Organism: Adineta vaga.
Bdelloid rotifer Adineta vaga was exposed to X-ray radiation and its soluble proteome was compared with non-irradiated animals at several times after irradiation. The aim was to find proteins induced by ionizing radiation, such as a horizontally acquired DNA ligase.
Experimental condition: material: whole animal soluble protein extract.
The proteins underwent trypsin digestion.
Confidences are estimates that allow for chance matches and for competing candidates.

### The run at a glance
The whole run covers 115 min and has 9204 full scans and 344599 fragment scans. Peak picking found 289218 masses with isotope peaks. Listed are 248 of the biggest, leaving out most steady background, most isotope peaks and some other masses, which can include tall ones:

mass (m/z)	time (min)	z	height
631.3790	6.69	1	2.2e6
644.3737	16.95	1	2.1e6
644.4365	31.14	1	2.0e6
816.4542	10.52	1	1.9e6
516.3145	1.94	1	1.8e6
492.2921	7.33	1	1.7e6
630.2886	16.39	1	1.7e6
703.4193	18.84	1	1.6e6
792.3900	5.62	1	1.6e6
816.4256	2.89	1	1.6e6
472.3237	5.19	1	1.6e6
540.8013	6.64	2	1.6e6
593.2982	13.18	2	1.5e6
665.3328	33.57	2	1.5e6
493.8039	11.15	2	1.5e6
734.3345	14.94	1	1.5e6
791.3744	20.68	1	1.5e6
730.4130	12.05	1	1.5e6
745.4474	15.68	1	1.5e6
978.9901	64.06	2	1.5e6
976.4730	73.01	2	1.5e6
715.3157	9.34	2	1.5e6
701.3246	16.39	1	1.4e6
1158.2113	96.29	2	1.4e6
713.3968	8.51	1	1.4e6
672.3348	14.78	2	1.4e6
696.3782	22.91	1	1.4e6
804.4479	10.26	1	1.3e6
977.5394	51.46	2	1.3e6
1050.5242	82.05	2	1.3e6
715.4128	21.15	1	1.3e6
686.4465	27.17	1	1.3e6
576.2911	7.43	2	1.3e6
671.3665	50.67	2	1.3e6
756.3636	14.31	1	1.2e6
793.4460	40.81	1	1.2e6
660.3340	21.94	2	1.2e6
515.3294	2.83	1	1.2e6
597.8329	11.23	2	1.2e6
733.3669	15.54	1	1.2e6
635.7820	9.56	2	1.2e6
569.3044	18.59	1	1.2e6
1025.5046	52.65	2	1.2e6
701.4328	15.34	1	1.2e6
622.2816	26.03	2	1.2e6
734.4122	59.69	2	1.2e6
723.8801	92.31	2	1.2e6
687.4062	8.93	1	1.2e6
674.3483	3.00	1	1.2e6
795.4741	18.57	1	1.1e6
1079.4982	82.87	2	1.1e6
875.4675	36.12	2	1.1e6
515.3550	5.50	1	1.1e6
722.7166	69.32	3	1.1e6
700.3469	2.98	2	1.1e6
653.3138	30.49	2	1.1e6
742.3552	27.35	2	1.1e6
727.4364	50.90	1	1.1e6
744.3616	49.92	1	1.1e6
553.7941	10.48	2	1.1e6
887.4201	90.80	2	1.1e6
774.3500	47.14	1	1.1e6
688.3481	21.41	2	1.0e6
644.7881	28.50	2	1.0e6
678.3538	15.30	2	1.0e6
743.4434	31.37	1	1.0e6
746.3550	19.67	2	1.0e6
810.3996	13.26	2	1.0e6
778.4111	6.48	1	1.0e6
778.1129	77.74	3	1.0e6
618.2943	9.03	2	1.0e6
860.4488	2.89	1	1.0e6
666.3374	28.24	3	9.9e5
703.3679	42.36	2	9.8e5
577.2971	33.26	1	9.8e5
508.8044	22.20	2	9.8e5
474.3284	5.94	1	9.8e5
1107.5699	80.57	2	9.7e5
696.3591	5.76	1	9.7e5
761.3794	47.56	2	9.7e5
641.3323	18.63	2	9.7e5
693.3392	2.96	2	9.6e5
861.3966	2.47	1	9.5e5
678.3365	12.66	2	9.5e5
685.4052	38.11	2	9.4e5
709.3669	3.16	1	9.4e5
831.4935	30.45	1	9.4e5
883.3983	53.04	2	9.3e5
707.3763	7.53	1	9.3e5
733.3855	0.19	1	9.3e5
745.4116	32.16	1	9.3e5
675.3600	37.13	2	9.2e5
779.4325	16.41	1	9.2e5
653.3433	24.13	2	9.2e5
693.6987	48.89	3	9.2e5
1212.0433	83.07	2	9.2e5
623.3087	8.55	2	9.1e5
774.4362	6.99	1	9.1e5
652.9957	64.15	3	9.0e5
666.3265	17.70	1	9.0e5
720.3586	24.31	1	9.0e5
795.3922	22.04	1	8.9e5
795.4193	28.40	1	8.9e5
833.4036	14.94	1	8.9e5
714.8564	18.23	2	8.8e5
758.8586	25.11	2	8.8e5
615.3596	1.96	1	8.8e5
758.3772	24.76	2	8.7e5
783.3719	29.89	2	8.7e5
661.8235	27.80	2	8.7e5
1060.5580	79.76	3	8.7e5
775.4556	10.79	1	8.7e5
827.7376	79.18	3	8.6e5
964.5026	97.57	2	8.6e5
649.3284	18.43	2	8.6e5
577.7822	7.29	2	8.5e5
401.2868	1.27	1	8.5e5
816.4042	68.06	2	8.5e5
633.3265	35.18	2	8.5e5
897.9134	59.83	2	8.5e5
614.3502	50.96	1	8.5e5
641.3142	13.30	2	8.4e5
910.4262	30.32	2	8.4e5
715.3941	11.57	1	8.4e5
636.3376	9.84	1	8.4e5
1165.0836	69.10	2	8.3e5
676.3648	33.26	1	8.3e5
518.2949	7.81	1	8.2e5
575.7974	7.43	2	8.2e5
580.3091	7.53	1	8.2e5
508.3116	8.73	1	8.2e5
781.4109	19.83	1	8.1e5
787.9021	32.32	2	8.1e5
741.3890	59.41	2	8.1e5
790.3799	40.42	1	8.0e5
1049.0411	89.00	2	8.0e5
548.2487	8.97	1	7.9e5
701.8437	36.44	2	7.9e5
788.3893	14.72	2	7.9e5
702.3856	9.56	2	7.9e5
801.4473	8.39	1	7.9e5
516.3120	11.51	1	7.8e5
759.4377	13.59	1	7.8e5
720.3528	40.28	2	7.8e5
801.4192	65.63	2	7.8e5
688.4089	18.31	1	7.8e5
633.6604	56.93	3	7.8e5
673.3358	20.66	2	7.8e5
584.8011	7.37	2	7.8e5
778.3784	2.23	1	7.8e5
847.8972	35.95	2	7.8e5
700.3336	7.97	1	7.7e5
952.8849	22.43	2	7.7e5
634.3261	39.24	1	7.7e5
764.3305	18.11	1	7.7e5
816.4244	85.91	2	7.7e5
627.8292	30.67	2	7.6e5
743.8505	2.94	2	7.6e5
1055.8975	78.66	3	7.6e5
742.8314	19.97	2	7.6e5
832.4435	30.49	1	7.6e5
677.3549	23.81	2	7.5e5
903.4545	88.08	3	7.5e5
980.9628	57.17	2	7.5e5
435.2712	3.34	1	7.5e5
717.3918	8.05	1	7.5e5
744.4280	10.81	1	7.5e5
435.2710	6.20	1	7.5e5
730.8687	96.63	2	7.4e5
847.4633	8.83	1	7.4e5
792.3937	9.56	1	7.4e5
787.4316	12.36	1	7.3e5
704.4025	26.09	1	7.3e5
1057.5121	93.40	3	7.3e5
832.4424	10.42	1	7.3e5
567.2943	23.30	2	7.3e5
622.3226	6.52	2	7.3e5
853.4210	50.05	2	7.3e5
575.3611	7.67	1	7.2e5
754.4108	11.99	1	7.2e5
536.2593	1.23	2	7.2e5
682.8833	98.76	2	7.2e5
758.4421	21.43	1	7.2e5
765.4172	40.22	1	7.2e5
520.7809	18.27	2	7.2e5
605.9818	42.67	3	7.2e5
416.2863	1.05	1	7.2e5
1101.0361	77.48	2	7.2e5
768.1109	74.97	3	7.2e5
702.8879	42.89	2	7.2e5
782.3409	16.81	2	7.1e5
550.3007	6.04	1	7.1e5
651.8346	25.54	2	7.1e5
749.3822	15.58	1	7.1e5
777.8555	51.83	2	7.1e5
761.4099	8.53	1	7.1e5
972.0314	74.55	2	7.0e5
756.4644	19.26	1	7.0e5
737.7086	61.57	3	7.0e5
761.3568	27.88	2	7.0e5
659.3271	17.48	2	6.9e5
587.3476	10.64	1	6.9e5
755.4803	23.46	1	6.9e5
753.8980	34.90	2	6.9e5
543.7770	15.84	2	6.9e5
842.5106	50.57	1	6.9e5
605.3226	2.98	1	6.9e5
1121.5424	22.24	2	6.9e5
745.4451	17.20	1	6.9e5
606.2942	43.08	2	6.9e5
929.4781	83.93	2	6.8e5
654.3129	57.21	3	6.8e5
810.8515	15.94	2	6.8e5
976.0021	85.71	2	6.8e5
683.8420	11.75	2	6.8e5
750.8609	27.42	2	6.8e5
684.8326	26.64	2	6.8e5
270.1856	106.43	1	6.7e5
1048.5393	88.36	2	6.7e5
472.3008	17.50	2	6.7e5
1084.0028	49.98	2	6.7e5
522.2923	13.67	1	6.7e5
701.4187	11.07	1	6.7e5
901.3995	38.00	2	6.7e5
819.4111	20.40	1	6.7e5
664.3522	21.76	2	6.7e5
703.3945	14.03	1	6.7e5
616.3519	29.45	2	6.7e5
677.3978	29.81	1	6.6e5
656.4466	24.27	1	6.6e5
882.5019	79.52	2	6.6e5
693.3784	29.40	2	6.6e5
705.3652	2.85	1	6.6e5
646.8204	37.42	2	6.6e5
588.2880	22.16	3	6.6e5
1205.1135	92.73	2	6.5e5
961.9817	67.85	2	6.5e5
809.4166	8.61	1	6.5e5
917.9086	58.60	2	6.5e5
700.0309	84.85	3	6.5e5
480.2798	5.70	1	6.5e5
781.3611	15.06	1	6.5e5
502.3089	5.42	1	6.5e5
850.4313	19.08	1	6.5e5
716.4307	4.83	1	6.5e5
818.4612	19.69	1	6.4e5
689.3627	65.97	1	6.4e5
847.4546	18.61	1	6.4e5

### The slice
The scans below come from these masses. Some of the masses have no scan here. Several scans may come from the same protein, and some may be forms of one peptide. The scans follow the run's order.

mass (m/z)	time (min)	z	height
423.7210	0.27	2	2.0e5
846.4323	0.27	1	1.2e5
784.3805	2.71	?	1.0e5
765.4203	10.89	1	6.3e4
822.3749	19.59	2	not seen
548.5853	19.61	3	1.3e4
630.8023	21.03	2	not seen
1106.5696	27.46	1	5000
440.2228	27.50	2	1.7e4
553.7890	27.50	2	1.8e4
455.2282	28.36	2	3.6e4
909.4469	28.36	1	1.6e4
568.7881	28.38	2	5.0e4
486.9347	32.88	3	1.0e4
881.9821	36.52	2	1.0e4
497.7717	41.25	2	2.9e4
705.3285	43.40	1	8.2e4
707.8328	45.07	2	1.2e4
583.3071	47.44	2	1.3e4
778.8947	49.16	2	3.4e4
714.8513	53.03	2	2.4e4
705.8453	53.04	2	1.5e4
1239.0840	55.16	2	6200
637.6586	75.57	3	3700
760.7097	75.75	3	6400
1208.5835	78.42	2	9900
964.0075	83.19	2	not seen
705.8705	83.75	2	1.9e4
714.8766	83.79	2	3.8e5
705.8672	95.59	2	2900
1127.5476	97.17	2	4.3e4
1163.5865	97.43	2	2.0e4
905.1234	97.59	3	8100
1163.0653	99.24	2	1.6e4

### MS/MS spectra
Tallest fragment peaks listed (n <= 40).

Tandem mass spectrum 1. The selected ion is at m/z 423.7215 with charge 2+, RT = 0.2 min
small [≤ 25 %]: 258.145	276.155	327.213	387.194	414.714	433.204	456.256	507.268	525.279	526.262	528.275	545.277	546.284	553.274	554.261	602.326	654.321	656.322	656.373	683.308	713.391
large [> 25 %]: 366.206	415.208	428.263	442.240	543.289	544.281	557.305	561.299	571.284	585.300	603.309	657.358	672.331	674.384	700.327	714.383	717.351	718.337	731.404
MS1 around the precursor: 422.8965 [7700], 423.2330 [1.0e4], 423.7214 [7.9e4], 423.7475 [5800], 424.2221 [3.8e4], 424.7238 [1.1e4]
Matched peaks: y(2) +EK 276.155, y(4) +RE 561.299, y(5) +L 674.384, y(6) +G 731.404, y(6)^2 366.206, b(4) 442.240, b(5) +E 571.284, b(6) +E 700.327, y(4)-18 543.289, y(5)-18 656.373, y(5)-17 657.358, y(6)-18 713.391, y(6)-17 714.383, b(5)-18 553.274, b(5)-17 554.261, a(3) 258.145, a(6) 672.331, prec-18^2 414.714, prec-17^2 415.208, GLR internal 327.213, GLRE internal 456.256, LREE internal 528.275
First choice: DGLREEK, probability 99%
From: Translationally-controlled tumor protein homolog (EDS130_LOCUS19169, A0A813Q7N0, Adineta ricciae)

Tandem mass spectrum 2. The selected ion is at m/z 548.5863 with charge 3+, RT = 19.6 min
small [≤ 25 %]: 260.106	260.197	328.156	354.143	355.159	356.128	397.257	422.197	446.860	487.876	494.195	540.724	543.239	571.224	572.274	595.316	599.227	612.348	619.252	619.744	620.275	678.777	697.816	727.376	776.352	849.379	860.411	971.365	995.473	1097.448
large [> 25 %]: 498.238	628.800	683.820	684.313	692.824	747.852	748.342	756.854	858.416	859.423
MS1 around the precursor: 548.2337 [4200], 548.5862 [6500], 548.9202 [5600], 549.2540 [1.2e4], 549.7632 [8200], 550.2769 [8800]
Matched peaks: y(2) +IK 260.197, y(3) +H 397.257, y(5) +QS 612.348, y(6) +D 727.376, y(7) +M 858.416, y(8) +H 995.473, y(8)^2 498.238, y(10)^2 +NF 628.800, y(11)^2 +Q 692.824, y(12)^2 +Q 756.854, b(2) +MQ 260.106, y(5)-17 595.316, y(10)-17^2 620.275, y(11)-18^2 683.820, y(11)-17^2 684.313, y(12)-18^2 747.852, y(12)-17^2 748.342
First choice: MQQNFHMDQSHIK, probability 99%
From: TBC1 domain family member 15 (EDS130_LOCUS7110, A0A814HLV3, Adineta ricciae)

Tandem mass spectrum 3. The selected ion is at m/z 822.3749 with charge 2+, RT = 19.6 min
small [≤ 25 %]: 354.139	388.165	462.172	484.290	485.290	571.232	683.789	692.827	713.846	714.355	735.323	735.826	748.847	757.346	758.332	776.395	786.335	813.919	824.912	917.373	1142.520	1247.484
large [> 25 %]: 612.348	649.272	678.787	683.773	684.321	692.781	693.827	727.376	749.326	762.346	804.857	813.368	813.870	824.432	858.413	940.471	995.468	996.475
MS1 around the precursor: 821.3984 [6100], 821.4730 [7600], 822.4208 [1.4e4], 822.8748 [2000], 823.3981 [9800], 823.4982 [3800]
Same neutral mass as scan 2, in a different charge state and at about the same time. Shared peaks include that scan's y(5), y(6), y(7), y(8) and y(11)^2.
Matched peaks: y(4) 484.290, y(5) +Q 612.348, y(6) +D 727.376, y(7) +M 858.413, y(8) +H 995.468, y(9) +F 1142.520, y(11)^2 +QN 692.827, b(3) +MQQ 388.165, b(5) +NF 649.272, b(6) +H 786.335, b(7) +M 917.373, b(10) +DQS 1247.484, b(11)^2 +H 692.781, b(12)^2 +I 749.326, y(11)-17^2 684.321, b(11)-18^2 683.773, prec-18^2 813.368, prec-17^2 813.870, y(8) M+1 996.475
First choice: MQQNFHMDQSHIK, probability 99%
From: TBC1 domain family member 15 (EDS130_LOCUS7110, A0A814HLV3, Adineta ricciae)

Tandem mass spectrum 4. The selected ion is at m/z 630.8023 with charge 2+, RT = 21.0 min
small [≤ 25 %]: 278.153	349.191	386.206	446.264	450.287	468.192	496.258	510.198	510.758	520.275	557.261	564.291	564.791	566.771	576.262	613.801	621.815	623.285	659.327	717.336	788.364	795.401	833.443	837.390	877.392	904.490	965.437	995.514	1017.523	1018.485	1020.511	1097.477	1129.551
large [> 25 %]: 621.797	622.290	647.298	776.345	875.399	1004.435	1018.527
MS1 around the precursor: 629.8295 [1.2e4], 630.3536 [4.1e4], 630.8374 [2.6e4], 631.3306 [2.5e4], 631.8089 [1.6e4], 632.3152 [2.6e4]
Matched peaks: y(2) +MK 278.153, y(3) +A 349.191, y(4) +F 496.258, y(5) +Y 659.327, y(6) +E 788.364, y(7) +S 875.399, y(8) +E 1004.435, y(9)^2 +K 566.771, b(3) +QKE 386.206, b(8)-18 965.437, prec-18^2 621.797, prec-17^2 622.290
First choice: QKESEYFAMK, probability 99%
From: a variant or close relative of TBC1 domain family member 15 (EDS130_LOCUS7110, A0A814HLV3, Adineta ricciae)

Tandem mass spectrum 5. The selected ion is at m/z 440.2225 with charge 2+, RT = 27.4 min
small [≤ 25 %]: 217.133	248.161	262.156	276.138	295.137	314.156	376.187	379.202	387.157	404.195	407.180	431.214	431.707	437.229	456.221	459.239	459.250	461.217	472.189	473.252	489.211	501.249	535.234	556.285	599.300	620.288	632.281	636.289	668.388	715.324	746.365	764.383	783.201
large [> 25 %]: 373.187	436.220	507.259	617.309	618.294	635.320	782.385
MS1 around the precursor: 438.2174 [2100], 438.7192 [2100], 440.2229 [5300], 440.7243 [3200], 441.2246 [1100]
Matched peaks: y(2) +TK 248.161, y(3) +M 379.202, y(4) +G 436.220, y(5) +A 507.259, y(6) +Q 635.320, y(7) +F 782.385, b(3) +PFQ 373.187, b(5) +AG 501.249, b(6) +M 632.281, y(6)-18 617.309, y(6)-17 618.294, y(7)-18 764.383, b(7)-18 715.324, a(2) 217.133, a(5) 473.252, prec-18^2 431.214, prec-17^2 431.707, FQAG internal 404.195
First choice: PFQAGMTK, probability 99%
From: a variant or close relative of Translationally-controlled tumor protein homolog (EDS130_LOCUS19169, A0A813Q7N0, Adineta ricciae)

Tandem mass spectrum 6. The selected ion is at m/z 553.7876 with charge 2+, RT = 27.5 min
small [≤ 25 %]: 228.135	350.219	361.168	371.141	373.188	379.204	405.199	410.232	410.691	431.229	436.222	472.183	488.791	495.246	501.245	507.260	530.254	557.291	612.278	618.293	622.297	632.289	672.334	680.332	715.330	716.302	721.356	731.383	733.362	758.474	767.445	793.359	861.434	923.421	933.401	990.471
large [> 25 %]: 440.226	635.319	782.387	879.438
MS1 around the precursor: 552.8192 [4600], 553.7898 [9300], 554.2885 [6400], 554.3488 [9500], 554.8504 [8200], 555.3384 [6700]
Against scan 5, the neutral mass is about 227.13 Da heavier. The two peak together, so the shorter may have broken off the longer in the ion source. The peaks in common include that scan's y(3), y(4), y(5), y(6) and y(7).
Matched peaks: y(3) +MTK 379.204, y(4) +G 436.222, y(5) +A 507.260, y(6) +Q 635.319, y(7) +F 782.387, y(8) +P 879.438, y(8)^2 440.226, b(2) +VQ 228.135, y(6)-17 618.293, y(8)-18 861.434, y(9)-17 990.471, y(9)-18^2 495.246, QPF internal 373.188, QPFQ internal 501.245, PFQAGM internal 632.289
First choice: VQPFQAGMTK, probability 99%
From: a variant or close relative of Translationally-controlled tumor protein homolog (EDS130_LOCUS19169, A0A813Q7N0, Adineta ricciae)

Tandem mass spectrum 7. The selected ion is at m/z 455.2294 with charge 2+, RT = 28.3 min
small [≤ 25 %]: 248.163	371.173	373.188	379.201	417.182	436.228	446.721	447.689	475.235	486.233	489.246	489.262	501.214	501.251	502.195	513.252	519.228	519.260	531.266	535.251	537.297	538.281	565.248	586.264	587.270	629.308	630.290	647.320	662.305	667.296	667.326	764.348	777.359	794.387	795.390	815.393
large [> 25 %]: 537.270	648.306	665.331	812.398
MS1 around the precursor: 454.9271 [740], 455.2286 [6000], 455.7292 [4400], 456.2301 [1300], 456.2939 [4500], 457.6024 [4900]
Matched peaks: y(2) +TK 248.163, y(3) +M 379.201, y(4) +G 436.228, y(5) +T 537.270, y(6) +Q 665.331, y(7) +F 812.398, b(3) +PFQ 373.188, b(5) +TG 531.266, b(6) +M 662.305, y(5)-18 519.260, y(6)-18 647.320, y(6)-17 648.306, y(7)-18 794.387, b(5)-18 513.252, prec-17^2 446.721
First choice: PFQTGMTK, probability 99%
From: Translationally-controlled tumor protein homolog (EDS130_LOCUS19169, A0A813Q7N0, Adineta ricciae)

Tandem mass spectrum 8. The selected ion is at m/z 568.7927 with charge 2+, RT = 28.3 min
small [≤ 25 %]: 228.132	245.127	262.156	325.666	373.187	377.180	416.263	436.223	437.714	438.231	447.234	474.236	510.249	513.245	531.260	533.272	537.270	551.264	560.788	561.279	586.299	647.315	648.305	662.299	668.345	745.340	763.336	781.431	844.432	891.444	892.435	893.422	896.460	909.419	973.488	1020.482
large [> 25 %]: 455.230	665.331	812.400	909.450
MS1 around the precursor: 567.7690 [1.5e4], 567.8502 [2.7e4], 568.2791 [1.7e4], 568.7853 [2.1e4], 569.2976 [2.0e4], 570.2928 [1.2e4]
Compared with scan 7, the neutral mass is about 227.13 Da heavier. The two peak together, so the shorter may have broken off the longer in the ion source. Recurring here: scan 7's y(4), y(5), y(6) and y(7).
Matched peaks: y(4) 436.223, y(5) +T 537.270, y(6) +Q 665.331, y(7) +F 812.400, y(8) +P 909.450, y(8)^2 455.230, b(2) +VQ 228.132, y(6)-18 647.315, y(6)-17 648.305, y(8)-18 891.444, y(9)-17 1020.482, y(9)-18^2 510.249, PF internal 245.127, QPF internal 373.187, FQT internal 377.180, PFQT internal 474.236, PFQTG internal 531.260, PFQTGM internal 662.299
First choice: VQPFQTGMTK, probability 98%
From: Translationally-controlled tumor protein homolog (EDS130_LOCUS19169, A0A813Q7N0, Adineta ricciae)

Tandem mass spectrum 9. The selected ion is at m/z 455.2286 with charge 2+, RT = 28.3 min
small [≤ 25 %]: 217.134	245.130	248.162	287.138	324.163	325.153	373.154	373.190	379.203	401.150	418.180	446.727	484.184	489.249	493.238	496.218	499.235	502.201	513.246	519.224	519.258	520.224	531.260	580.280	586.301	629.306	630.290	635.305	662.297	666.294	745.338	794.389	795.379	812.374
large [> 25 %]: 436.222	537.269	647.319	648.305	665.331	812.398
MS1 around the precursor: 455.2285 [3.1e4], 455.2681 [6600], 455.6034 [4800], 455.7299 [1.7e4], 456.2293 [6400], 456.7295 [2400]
Same precursor as scan 7 and at about the same time. Shared peaks include that scan's b(5), b(6), y(2), y(3), y(4), y(5), y(6) and y(7).
Matched peaks: y(2) +TK 248.162, y(3) +M 379.203, y(4) +G 436.222, y(5) +T 537.269, y(6) +Q 665.331, y(7) +F 812.398, b(2) +PF 245.130, b(3) +Q 373.190, b(5) +TG 531.260, b(6) +M 662.297, y(5)-18 519.258, y(6)-18 647.319, y(6)-17 648.305, y(6)-18^2 324.163, y(7)-18 794.389, y(7)-17 795.379, b(5)-18 513.246, b(7)-18 745.338, a(2) 217.134, QTG internal 287.138, QTGM internal 418.180
First choice: PFQTGMTK, probability 99%
From: Translationally-controlled tumor protein homolog (EDS130_LOCUS19169, A0A813Q7N0, Adineta ricciae)

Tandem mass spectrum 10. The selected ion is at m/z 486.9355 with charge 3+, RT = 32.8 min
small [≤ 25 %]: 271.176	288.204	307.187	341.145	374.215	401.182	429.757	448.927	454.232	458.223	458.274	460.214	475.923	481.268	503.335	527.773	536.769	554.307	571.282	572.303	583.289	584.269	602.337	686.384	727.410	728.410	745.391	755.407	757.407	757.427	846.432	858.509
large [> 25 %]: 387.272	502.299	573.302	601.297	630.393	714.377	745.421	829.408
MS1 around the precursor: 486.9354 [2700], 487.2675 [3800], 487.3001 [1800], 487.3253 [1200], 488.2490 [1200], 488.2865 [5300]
Matched peaks: y(2) +IR 288.204, y(3) +V 387.272, y(4) +D 502.299, y(5) +K 630.393, y(6) +D 745.421, y(7) +I 858.509, y(7)^2 429.757, b(3) +DRE 401.182, b(5) +SL 601.297, b(6) +I 714.377, b(7) +D 829.408, b(9)^2 +KD 536.769, y(2)-17 271.176, y(5)-17^2 307.187, y(6)-18 727.410, b(5)-18 583.289, b(5)-17 584.269, a(5) 573.302, a(6) 686.384, DKDV internal 458.223
First choice: DRESLIDKDVIR, probability 99%
From: TBC1 domain family member 15 (EDS130_LOCUS7110, A0A814HLV3, Adineta ricciae)

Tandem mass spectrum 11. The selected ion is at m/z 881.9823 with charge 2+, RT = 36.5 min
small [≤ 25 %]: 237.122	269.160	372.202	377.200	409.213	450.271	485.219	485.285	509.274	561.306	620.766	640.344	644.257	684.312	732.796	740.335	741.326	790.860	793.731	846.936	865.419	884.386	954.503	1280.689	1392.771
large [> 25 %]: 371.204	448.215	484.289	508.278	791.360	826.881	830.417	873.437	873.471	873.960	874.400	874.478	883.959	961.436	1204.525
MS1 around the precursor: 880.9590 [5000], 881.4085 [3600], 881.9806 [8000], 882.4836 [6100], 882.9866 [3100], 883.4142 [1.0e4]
Matched peaks: -
First choice: unidentified

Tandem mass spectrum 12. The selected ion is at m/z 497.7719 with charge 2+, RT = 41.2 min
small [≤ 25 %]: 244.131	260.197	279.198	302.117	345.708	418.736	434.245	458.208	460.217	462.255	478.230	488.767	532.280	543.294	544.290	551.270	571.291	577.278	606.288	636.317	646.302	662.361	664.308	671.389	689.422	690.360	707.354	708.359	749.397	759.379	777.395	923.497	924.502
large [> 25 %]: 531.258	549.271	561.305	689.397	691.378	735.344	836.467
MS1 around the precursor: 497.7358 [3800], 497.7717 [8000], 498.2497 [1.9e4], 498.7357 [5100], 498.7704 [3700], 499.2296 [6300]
Matched peaks: y(2) +LK 260.197, y(4) +DW 561.305, y(5) +K 689.397, y(6) +F 836.467, y(6)^2 418.736, y(7) +S 923.497, y(7)^2 462.255, b(4) 434.245, b(5) +D 549.271, b(6) +W 735.344, y(4)-18 543.294, y(5)-18 671.389, b(5)-18 531.258, a(6) 707.354, prec-18^2 488.767, KD internal 244.131, SFKD internal 478.230, FKDW internal 577.278
First choice: ASFKDWLK, probability 99%
From: Translationally-controlled tumor protein homolog (EDS130_LOCUS19169, A0A813Q7N0, Adineta ricciae)

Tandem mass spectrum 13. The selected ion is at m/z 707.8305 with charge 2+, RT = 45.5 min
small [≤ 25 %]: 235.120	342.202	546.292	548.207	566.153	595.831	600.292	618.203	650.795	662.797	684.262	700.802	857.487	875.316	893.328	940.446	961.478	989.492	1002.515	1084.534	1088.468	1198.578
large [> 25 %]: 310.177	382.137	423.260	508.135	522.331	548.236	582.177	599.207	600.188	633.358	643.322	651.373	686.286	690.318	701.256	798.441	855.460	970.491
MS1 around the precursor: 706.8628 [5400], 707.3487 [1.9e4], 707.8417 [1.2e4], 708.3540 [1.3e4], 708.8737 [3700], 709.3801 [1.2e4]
Matched peaks: y(2) +YK 310.177, y(3) +I 423.260, y(4) +V 522.331, y(5) +E 651.373, y(6) +F 798.441, y(7) +G 855.460, y(8) +D 970.491, y(9) +N 1084.534, y(10) +N 1198.578, b(8) 893.328, y(5)-18 633.358, b(6)-18 599.207, b(6)-17 600.188, b(8)-18 875.316, EVI internal 342.202
First choice: ESNNDGFEVIYK, probability 99%
From: TBC1 domain family member 15 (EDS130_LOCUS7110, A0A814HLV3, Adineta ricciae)

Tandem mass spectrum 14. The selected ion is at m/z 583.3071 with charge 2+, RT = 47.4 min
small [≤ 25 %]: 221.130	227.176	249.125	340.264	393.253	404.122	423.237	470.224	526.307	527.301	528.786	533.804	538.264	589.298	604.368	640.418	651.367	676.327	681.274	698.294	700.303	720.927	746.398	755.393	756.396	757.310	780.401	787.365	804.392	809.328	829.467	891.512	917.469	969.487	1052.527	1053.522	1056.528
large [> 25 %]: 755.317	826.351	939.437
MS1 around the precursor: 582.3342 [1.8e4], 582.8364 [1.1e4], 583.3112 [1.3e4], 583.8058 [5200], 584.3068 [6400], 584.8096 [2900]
Matched peaks: y(6) 755.317, y(7) +A 826.351, y(8) +I 939.437, y(8)^2 470.224, y(9) +I 1052.527, b(2) +LI 227.176, b(3) +I 340.264, y(7)-17 809.328, y(9) M+1 1053.522
First choice: LIIADMGNYR, probability 85%
From: Apple domain-containing protein (BJG266_LOCUS9413, A0A815HVG7, Adineta steineri)

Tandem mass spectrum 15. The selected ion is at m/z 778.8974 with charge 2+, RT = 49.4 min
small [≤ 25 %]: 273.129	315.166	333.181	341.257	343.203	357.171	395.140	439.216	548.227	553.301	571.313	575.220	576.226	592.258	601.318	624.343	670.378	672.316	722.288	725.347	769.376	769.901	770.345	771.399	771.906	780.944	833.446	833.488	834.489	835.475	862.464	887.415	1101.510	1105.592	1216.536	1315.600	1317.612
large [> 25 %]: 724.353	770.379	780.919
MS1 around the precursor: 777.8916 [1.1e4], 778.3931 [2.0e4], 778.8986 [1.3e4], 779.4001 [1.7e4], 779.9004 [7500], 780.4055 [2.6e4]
Matched peaks: y(3) +EGK 333.181, y(6) +YEV 724.353, y(7) +Y 887.415, y(9) +DV 1101.510, y(10) +D 1216.536, y(11) +V 1315.600, b(3) +KLV 341.257, b(5) +DD 571.313, b(6) +V 670.378, b(7) +Y 833.446, y(3)-18 315.166, b(5)-18 553.301, prec-18^2 769.901, prec-17^2 770.379
First choice: KLVDDVYYEVEGK, probability 99%
From: Translationally-controlled tumor protein homolog (EDS130_LOCUS19169, A0A813Q7N0, Adineta ricciae)

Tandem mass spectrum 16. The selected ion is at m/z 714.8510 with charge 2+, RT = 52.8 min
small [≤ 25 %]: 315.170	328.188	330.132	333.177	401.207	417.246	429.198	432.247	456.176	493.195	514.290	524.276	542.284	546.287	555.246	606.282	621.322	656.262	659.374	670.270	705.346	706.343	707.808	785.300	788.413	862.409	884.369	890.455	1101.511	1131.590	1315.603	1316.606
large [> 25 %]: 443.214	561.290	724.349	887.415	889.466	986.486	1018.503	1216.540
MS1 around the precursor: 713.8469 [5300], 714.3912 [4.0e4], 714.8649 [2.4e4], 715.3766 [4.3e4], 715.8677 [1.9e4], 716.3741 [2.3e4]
Against scan 15, the neutral mass is about 128.09 Da lighter. Shared peaks include scan 15's y(3), y(6), y(7), y(9), y(10) and y(11). Shifted by that mass: scan 15's b(5) to 443.214 (b(4) here), b(6) to 542.284 (b(5) here), b(7) to 705.346 (b(6) here).
Matched peaks: y(3) +EGK 333.177, y(4) +V 432.247, y(5) +E 561.290, y(6) +Y 724.349, y(7) +Y 887.415, y(8) +V 986.486, y(9) +D 1101.511, y(10) +D 1216.540, y(11) +V 1315.603, b(3) +LVD 328.188, b(4) +D 443.214, b(5) +V 542.284, b(6) +Y 705.346, y(3)-18 315.170, b(5)-18 524.276, a(5) 514.290, prec-17^2 706.343, VDD internal 330.132, VDDV internal 429.198, YYE internal 456.176, DDVY internal 493.195, VYYE internal 555.246
First choice: LVDDVYYEVEGK, probability 99%
From: Translationally-controlled tumor protein homolog (EDS130_LOCUS19169, A0A813Q7N0, Adineta ricciae)

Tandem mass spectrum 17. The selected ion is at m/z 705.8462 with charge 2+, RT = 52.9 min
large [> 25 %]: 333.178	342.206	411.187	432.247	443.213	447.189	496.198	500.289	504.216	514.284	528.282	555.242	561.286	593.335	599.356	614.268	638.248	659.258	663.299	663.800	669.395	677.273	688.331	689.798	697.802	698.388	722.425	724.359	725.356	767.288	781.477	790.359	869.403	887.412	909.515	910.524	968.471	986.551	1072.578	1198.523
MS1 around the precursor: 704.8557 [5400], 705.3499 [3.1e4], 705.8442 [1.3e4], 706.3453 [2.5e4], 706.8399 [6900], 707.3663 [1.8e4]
Matched peaks: -
First choice: none found

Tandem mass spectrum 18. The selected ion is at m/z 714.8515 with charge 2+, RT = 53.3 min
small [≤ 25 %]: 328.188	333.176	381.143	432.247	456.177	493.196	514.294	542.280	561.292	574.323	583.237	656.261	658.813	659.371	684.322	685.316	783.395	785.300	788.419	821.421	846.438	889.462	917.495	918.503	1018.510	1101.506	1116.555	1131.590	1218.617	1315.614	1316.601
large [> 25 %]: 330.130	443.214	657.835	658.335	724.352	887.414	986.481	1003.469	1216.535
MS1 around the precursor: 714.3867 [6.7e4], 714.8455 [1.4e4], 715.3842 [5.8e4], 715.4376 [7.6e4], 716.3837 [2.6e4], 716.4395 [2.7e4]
The same precursor as scan 16 and at about the same time. Shared peaks include that scan's y(4), y(5), y(6), y(7), y(8), y(9), y(10) and y(11).
Matched peaks: y(3) +EGK 333.176, y(4) +V 432.247, y(5) +E 561.292, y(6) +Y 724.352, y(7) +Y 887.414, y(8) +V 986.481, y(9) +D 1101.506, y(10) +D 1216.535, y(11) +V 1315.614, b(3) +LVD 328.188, b(4) +D 443.214, b(5) +V 542.280, VDD internal 330.130, YYE internal 456.177, DDVY internal 493.196
First choice: LVDDVYYEVEGK, probability 99%
From: Translationally-controlled tumor protein homolog (EDS130_LOCUS19169, A0A813Q7N0, Adineta ricciae)

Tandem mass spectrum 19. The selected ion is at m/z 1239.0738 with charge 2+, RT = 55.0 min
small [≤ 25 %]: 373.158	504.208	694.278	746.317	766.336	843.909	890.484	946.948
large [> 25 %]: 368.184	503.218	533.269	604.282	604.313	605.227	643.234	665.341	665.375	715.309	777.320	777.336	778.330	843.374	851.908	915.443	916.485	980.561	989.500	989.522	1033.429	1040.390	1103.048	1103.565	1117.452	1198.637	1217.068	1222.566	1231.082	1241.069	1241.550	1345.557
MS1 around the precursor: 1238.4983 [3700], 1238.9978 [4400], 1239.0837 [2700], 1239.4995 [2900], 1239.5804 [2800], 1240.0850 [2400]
Matched peaks: -
First choice: unassigned

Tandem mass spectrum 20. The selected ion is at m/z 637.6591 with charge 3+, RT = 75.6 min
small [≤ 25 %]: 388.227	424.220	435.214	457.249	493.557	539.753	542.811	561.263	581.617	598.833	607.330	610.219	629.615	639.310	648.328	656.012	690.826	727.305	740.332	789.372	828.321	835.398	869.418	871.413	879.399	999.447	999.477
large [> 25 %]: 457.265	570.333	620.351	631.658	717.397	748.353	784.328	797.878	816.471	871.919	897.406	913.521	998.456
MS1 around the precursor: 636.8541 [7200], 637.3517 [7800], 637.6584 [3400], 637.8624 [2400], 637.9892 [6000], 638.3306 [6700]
Matched peaks: y(3) +YFK 457.249, y(4) +I 570.333, y(5) +F 717.397, y(6) +V 816.471, y(7) +P 913.521, y(7)^2 457.265, b(5) 727.305, b(6) +G 784.328, b(7) +L 897.406, b(8) +T 998.456, b(7)-18 879.399, b(9)-17^2 539.753, a(7) 869.418, prec-18^3 631.658
First choice: YYREDGLTPVFIYFK, probability 99%
From: Translationally-controlled tumor protein homolog (EDS130_LOCUS19169, A0A813Q7N0, Adineta ricciae)

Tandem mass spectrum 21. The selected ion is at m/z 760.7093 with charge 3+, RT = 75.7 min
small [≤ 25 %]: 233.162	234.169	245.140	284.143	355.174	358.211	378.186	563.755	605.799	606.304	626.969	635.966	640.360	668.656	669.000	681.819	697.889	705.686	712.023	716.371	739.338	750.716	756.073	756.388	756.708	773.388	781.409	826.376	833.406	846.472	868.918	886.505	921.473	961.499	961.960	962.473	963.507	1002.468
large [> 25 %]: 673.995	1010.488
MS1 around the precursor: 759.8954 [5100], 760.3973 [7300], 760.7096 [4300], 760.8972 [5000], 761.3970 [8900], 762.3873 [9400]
Matched peaks: -
First choice: none found

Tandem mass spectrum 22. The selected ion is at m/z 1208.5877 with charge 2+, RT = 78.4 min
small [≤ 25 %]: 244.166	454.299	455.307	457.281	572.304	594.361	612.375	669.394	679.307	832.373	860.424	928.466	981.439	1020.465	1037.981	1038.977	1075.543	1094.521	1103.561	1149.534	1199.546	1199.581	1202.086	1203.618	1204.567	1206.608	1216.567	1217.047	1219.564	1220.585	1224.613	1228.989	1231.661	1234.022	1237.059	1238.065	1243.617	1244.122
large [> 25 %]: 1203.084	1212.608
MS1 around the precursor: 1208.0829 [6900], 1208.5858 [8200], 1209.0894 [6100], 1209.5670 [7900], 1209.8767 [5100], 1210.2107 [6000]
Matched peaks: -
First choice: no peptide assigned

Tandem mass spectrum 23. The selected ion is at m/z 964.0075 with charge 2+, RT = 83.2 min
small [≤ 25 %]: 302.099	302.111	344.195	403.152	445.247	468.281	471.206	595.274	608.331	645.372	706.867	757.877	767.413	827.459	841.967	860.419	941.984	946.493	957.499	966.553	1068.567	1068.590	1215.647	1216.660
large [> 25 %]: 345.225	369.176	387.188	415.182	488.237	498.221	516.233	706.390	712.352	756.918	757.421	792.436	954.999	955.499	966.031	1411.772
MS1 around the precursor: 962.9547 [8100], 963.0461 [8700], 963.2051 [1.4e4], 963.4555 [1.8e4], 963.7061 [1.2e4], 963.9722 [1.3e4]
Matched peaks: y(3) +GLR 345.225, y(5) +K(+57.02)D 645.372, y(6) +F 792.436, y(7) +Y 955.499, y(8) +I 1068.590, y(9) +F 1215.647, y(9)^2 608.331, y(11) +PV 1411.772, y(11)^2 706.390, y(12)^2 +T 756.918, y(14)^2 +GL 841.967, b(3) +EDG 302.099, b(4) +L 415.182, b(5) +T 516.233, b(7) +PV 712.352, b(5)-18 498.221, b(6)-18 595.274, a(4) 387.188, a(5) 488.237, prec-18^2 954.999, PVF internal 344.195, TPVF internal 445.247, PVFIYF internal 767.413, y(12)^2 M+1 757.421, y(9) M+1 1216.660
First choice: EDGLTPVFIYFK(+57.02)DGLR, probability 70%
From: Translationally-controlled tumor protein homolog (EDS130_LOCUS19169, A0A813Q7N0, Adineta ricciae), if the peptide is right

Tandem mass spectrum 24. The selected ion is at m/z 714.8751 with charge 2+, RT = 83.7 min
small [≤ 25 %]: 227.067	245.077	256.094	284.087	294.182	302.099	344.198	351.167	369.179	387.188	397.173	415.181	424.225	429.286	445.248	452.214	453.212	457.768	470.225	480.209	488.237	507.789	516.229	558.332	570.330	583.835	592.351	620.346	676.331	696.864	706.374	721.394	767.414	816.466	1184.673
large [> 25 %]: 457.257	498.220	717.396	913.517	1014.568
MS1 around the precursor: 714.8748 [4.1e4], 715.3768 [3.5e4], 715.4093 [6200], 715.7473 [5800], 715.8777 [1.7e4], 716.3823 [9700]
Compared with scan 20, this peptide measures about 482.22 Da lighter. Recurring here: that scan's y(4), y(5), y(6) and y(7). Moved by the same mass: scan 20's b(5) to 245.077 (b(2) here), b(7) to 415.181 (b(4) here), b(8) to 516.229 (b(5) here).
Matched peaks: y(2) +FK 294.182, y(4) +IY 570.330, y(5) +F 717.396, y(6) +V 816.466, y(7) +P 913.517, y(8) +T 1014.568, y(8)^2 507.789, y(10) +GL 1184.673, b(2) +ED 245.077, b(3) +G 302.099, b(4) +L 415.181, b(5) +T 516.229, y(10)-18^2 583.835, b(2)-18 227.067, b(3)-18 284.087, b(4)-18 397.173, b(5)-18 498.220, a(4) 387.188, a(5) 488.237, PVF internal 344.198, FIY internal 424.225, TPVF internal 445.248, PVFIY internal 620.346, PVFIYF internal 767.414
First choice: EDGLTPVFIYFK, probability 99%
From: Translationally-controlled tumor protein homolog (EDS130_LOCUS19169, A0A813Q7N0, Adineta ricciae)

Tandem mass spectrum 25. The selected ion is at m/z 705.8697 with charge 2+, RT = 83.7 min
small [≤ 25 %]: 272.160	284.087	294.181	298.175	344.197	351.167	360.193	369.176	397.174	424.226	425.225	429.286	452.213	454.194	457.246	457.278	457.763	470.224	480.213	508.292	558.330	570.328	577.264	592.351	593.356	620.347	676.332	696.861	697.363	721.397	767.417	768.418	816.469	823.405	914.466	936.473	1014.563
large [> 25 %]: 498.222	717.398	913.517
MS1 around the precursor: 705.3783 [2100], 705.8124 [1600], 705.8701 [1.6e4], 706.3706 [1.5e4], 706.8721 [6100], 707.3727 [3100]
Compared with scan 24, the neutral mass is about 18.01 Da lighter. Shared peaks include that scan's y(2), y(4), y(5), y(6), y(7) and y(8). Moved by the same mass: that scan's b(3) to 284.087, b(4) to 397.174, b(5) to 498.222.
Matched peaks: y(2) +FK 294.181, y(3) +Y 457.246, y(4) +I 570.328, y(5) +F 717.398, y(6) +V 816.469, y(7) +P 913.517, y(8) +T 1014.563, b(3) +(-18.01)-EDG 284.087, b(4) +L 397.174, b(5) +T 498.222, b(5)-18 480.213, b(6)-18 577.264, b(7)-18 676.332, b(8)-18 823.405, b(9)-18 936.473, a(4) 369.176, a(5) 470.224, prec-18^2 696.861, prec-17^2 697.363, GLT internal 272.160, TPV internal 298.175, PVF internal 344.197, FIY internal 424.226, PVFI internal 457.278, PVFIY internal 620.347, PVFIYF internal 767.417
First choice: (-18.01)-EDGLTPVFIYFK, probability 75%
From: Translationally-controlled tumor protein homolog (EDS130_LOCUS19169, A0A813Q7N0, Adineta ricciae), if the peptide is right

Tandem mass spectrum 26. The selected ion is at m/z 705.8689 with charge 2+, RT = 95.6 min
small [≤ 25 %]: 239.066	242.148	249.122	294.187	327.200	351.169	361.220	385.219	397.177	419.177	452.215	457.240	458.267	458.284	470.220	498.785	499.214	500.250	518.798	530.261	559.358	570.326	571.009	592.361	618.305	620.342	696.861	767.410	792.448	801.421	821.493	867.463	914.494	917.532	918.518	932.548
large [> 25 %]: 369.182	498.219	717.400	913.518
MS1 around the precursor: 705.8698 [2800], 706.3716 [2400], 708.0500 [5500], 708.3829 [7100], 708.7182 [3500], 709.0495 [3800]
Compared with scan 24, the neutral mass is about 18.01 Da lighter. Shared peaks include scan 24's y(2), y(4), y(5) and y(7). Shifted by that mass: scan 24's b(4) to 397.177, b(5) to 498.219.
Matched peaks: y(2) +FK 294.187, y(3) +Y 457.240, y(4) +I 570.326, y(5) +F 717.400, y(7) +PV 913.518, b(4) 397.177, b(5) +T 498.219, y(8)-18^2 498.785, prec-18^2 696.861, PVFIY internal 620.342, PVFIYF internal 767.410
First choice: (-18.01)-EDGLTPVFIYFK, probability 70%
From: Translationally-controlled tumor protein homolog (EDS130_LOCUS19169, A0A813Q7N0, Adineta ricciae), if the peptide is right

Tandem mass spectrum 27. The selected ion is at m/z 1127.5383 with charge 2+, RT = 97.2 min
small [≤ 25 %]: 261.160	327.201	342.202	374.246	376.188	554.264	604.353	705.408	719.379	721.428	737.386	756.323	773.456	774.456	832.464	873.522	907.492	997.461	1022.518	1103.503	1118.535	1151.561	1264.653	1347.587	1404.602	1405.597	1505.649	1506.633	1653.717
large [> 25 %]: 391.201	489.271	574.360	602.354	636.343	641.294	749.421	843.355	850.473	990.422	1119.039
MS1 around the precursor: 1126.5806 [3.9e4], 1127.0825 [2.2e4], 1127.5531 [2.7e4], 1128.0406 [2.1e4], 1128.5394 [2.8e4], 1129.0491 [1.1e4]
Matched peaks: b(2) +LF 261.160, b(3) +L 374.246, b(4) +D 489.271, b(5) +I 602.354, b(6) +F 749.421, b(7) +T 850.473, b(8) +G 907.492, b(9) +D 1022.518, b(10) +E 1151.561, b(11) +L 1264.653, b(7)-18 832.464, a(5) 574.360, a(6) 721.428, LDI internal 342.202, FLD internal 376.188
First choice: LFLDIFTGDELC(+57.02)SDSYPMK picked at isotope +3, probability 60%; or IFLDIFTGDELC(+57.02)SDSYPMK picked at isotope +3, probability 25%
The I/L forms fit the peaks equally well.
From: a variant or close relative of Translationally-controlled tumor protein homolog (EDS130_LOCUS19169, A0A813Q7N0, Adineta ricciae)

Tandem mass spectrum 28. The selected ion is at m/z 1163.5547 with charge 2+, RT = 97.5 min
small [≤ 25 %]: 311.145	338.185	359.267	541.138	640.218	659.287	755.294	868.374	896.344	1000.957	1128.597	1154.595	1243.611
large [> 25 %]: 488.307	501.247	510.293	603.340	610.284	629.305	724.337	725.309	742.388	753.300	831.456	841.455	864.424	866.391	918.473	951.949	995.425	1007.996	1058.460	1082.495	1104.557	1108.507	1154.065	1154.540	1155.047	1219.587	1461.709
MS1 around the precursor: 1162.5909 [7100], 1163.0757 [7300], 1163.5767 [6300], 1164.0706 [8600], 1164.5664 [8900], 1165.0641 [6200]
Matched peaks: y(2) +YR 338.185, y(3) +Y 501.247, y(4) +Q 629.305, y(5) +L 742.388, y(6) +V 841.455, y(9) +GMV 1128.597, y(10) +D 1243.611, y(17)^2 1007.996, b(2) +FY 311.145, b(5) +LGE 610.284, b(6) +N 724.337, b(9) +MNI 1082.495, prec-18^2 1154.065, prec-17^2 1154.540, prec-17^2 M+1 1155.047
First choice: FYLGENMNIDGMVVLQYYR picked at isotope +1, probability 70%; or FYLGENMN(+0.98)IDGMVVLQYYR, probability 10%; or FYLGEN(+0.98)MNIDGMVVLQYYR, probability 10%
From: Translationally-controlled tumor protein homolog (EDS130_LOCUS19169, A0A813Q7N0, Adineta ricciae)

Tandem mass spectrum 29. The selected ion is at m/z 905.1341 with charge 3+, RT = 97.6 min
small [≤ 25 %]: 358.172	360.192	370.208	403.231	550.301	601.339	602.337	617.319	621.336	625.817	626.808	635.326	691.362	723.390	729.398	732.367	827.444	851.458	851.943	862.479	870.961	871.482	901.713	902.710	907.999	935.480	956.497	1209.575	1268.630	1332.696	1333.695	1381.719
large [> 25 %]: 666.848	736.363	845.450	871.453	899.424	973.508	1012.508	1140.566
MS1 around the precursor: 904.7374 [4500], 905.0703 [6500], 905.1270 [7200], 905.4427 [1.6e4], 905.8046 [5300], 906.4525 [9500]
Matched peaks: y(3) +IDR 403.231, y(4) +F 550.301, y(5) +A 621.336, y(6) +D 736.363, y(7) +Y 899.424, y(8) +I 1012.508, y(9) +Q 1140.566, y(10) +Q 1268.630, y(11) +I 1381.719, y(11)^2 691.362, y(14)^2 +PYV 870.961, b(6) 732.367, b(7) +L 845.450, b(8) +Q 973.508, b(11) +PYV 1332.696, y(10)-18^2 625.817, b(3)-17 358.172, b(7)-18 827.444, b(8)-17 956.497, PYV internal 360.192, QLQ internal 370.208, PYVIQ internal 601.339, PYVIQQ internal 729.398, b(11) M+1 1333.695
First choice: FVQQTQLQPYVIQQIYDAFIDR, probability 99%
From: EF-hand domain-containing protein (XAT740_LOCUS2632, A0A813SDW4, Adineta ricciae)

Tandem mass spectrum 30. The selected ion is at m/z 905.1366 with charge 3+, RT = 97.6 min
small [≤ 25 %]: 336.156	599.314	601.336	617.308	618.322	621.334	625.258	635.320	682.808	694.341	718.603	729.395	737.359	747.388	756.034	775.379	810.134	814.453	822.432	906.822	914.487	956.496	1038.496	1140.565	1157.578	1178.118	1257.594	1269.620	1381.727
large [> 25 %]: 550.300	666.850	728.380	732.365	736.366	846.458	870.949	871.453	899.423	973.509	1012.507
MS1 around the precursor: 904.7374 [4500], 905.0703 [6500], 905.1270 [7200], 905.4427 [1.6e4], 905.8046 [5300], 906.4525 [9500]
The same precursor as scan 29 and at about the same time. The peaks in common include scan 29's b(8), y(4), y(5), y(6), y(7), y(8), y(9) and y(14)^2.
Matched peaks: y(4) 550.300, y(5) +A 621.334, y(6) +D 736.366, y(7) +Y 899.423, y(8) +I 1012.507, y(9) +Q 1140.565, y(14)^2 870.949, b(6) 732.365, b(8) +LQ 973.509, PYVIQ internal 601.336, PYVIQQ internal 729.395, y(14)^2 M+1 871.453
First choice: FVQQTQLQPYVIQQIYDAFIDR, probability 90%
From: EF-hand domain-containing protein (XAT740_LOCUS2632, A0A813SDW4, Adineta ricciae)

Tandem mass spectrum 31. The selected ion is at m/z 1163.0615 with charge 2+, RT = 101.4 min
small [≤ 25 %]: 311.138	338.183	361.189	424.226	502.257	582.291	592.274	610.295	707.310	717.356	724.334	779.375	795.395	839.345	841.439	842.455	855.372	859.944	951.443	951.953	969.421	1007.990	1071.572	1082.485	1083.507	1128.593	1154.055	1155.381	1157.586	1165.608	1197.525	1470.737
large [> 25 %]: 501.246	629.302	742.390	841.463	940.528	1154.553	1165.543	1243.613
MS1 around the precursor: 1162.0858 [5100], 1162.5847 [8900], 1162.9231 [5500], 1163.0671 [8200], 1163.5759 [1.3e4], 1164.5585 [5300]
Matched peaks: y(2) +YR 338.183, y(3) +Y 501.246, y(4) +Q 629.302, y(5) +L 742.390, y(6) +V 841.463, y(7) +V 940.528, y(8) +M 1071.572, y(9) +G 1128.593, y(10) +D 1243.613, y(12) +NI 1470.737, y(16)^2 951.443, y(17)^2 +L 1007.990, b(2) +FY 311.138, b(3) +L 424.226, b(5) +GE 610.295, b(6) +N 724.334, b(7) +M 855.372, b(8) +N 969.421, b(9) +I 1082.485, b(10) +D 1197.525, b(5)-18 592.274, b(6)-17 707.310, a(5) 582.291, prec-18^2 1154.055, prec-17^2 1154.553
First choice: FYLGENMNIDGMVVLQYYR, probability 99%
From: Translationally-controlled tumor protein homolog (EDS130_LOCUS19169, A0A813Q7N0, Adineta ricciae)

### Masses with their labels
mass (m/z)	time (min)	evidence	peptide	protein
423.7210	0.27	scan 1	DGLREEK	Translationally-controlled tumor protein homolog (A0A813Q7N0)
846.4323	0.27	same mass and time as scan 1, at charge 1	DGLREEK	Translationally-controlled tumor protein homolog (A0A813Q7N0)
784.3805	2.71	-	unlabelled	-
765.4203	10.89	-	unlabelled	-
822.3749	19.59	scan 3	MQQNFHMDQSHIK	TBC1 domain family member 15 (A0A814HLV3)
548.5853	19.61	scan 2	MQQNFHMDQSHIK	TBC1 domain family member 15 (A0A814HLV3)
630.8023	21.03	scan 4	QKESEYFAMK	a variant or close relative of TBC1 domain family member 15 (A0A814HLV3)
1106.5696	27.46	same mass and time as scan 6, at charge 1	VQPFQAGMTK	a variant or close relative of Translationally-controlled tumor protein homolog (A0A813Q7N0)
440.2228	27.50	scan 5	PFQAGMTK	a variant or close relative of Translationally-controlled tumor protein homolog (A0A813Q7N0)
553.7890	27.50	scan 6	VQPFQAGMTK	a variant or close relative of Translationally-controlled tumor protein homolog (A0A813Q7N0)
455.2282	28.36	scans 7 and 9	PFQTGMTK	Translationally-controlled tumor protein homolog (A0A813Q7N0)
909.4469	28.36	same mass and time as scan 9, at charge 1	PFQTGMTK	Translationally-controlled tumor protein homolog (A0A813Q7N0)
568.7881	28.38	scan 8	VQPFQTGMTK	Translationally-controlled tumor protein homolog (A0A813Q7N0)
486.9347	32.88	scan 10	DRESLIDKDVIR	TBC1 domain family member 15 (A0A814HLV3)
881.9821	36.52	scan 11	unlabelled	-
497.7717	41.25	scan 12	ASFKDWLK	Translationally-controlled tumor protein homolog (A0A813Q7N0)
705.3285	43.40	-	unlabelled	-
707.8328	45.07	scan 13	ESNNDGFEVIYK	TBC1 domain family member 15 (A0A814HLV3)
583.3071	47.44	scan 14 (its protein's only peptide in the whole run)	LIIADMGNYR	Apple domain-containing protein (A0A815HVG7) (rests on one peptide)
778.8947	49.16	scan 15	KLVDDVYYEVEGK	Translationally-controlled tumor protein homolog (A0A813Q7N0)
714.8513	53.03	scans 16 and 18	LVDDVYYEVEGK	Translationally-controlled tumor protein homolog (A0A813Q7N0)
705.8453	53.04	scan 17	unlabelled	-
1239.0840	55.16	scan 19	unlabelled	-
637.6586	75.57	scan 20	YYREDGLTPVFIYFK	Translationally-controlled tumor protein homolog (A0A813Q7N0)
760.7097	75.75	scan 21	unlabelled	-
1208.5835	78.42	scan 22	unlabelled	-
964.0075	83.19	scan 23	EDGLTPVFIYFK(+57.02)DGLR (uncertain)	Translationally-controlled tumor protein homolog (A0A813Q7N0), if the peptide is right
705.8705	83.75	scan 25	(-18.01)-EDGLTPVFIYFK (uncertain)	Translationally-controlled tumor protein homolog (A0A813Q7N0), if the peptide is right
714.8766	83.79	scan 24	EDGLTPVFIYFK	Translationally-controlled tumor protein homolog (A0A813Q7N0)
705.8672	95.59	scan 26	(-18.01)-EDGLTPVFIYFK (uncertain)	Translationally-controlled tumor protein homolog (A0A813Q7N0), if the peptide is right
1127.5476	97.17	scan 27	LFLDIFTGDELC(+57.02)SDSYPMK picked at isotope +3 (I or L uncertain)	a variant or close relative of Translationally-controlled tumor protein homolog (A0A813Q7N0)
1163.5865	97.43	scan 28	FYLGENMNIDGMVVLQYYR picked at isotope +1 (modification uncertain)	Translationally-controlled tumor protein homolog (A0A813Q7N0)
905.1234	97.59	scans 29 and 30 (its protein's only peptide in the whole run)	FVQQTQLQPYVIQQIYDAFIDR	EF-hand domain-containing protein (A0A813SDW4) (rests on one peptide)
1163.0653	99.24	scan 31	FYLGENMNIDGMVVLQYYR	Translationally-controlled tumor protein homolog (A0A813Q7N0)

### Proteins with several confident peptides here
- Scans 1, 5, 6, 7, 8, 9, 12, 15, 16, 18, 20, 24, 27, 28 and 31: 12 peptides of Translationally-controlled tumor protein homolog (EDS130_LOCUS19169, A0A813Q7N0, Adineta ricciae) or of its close relatives. Scans 23, 25 and 26 may belong here too.
- Scans 2, 3, 4, 10 and 13: 4 peptides of TBC1 domain family member 15 (EDS130_LOCUS7110, A0A814HLV3, Adineta ricciae) or of its close relatives.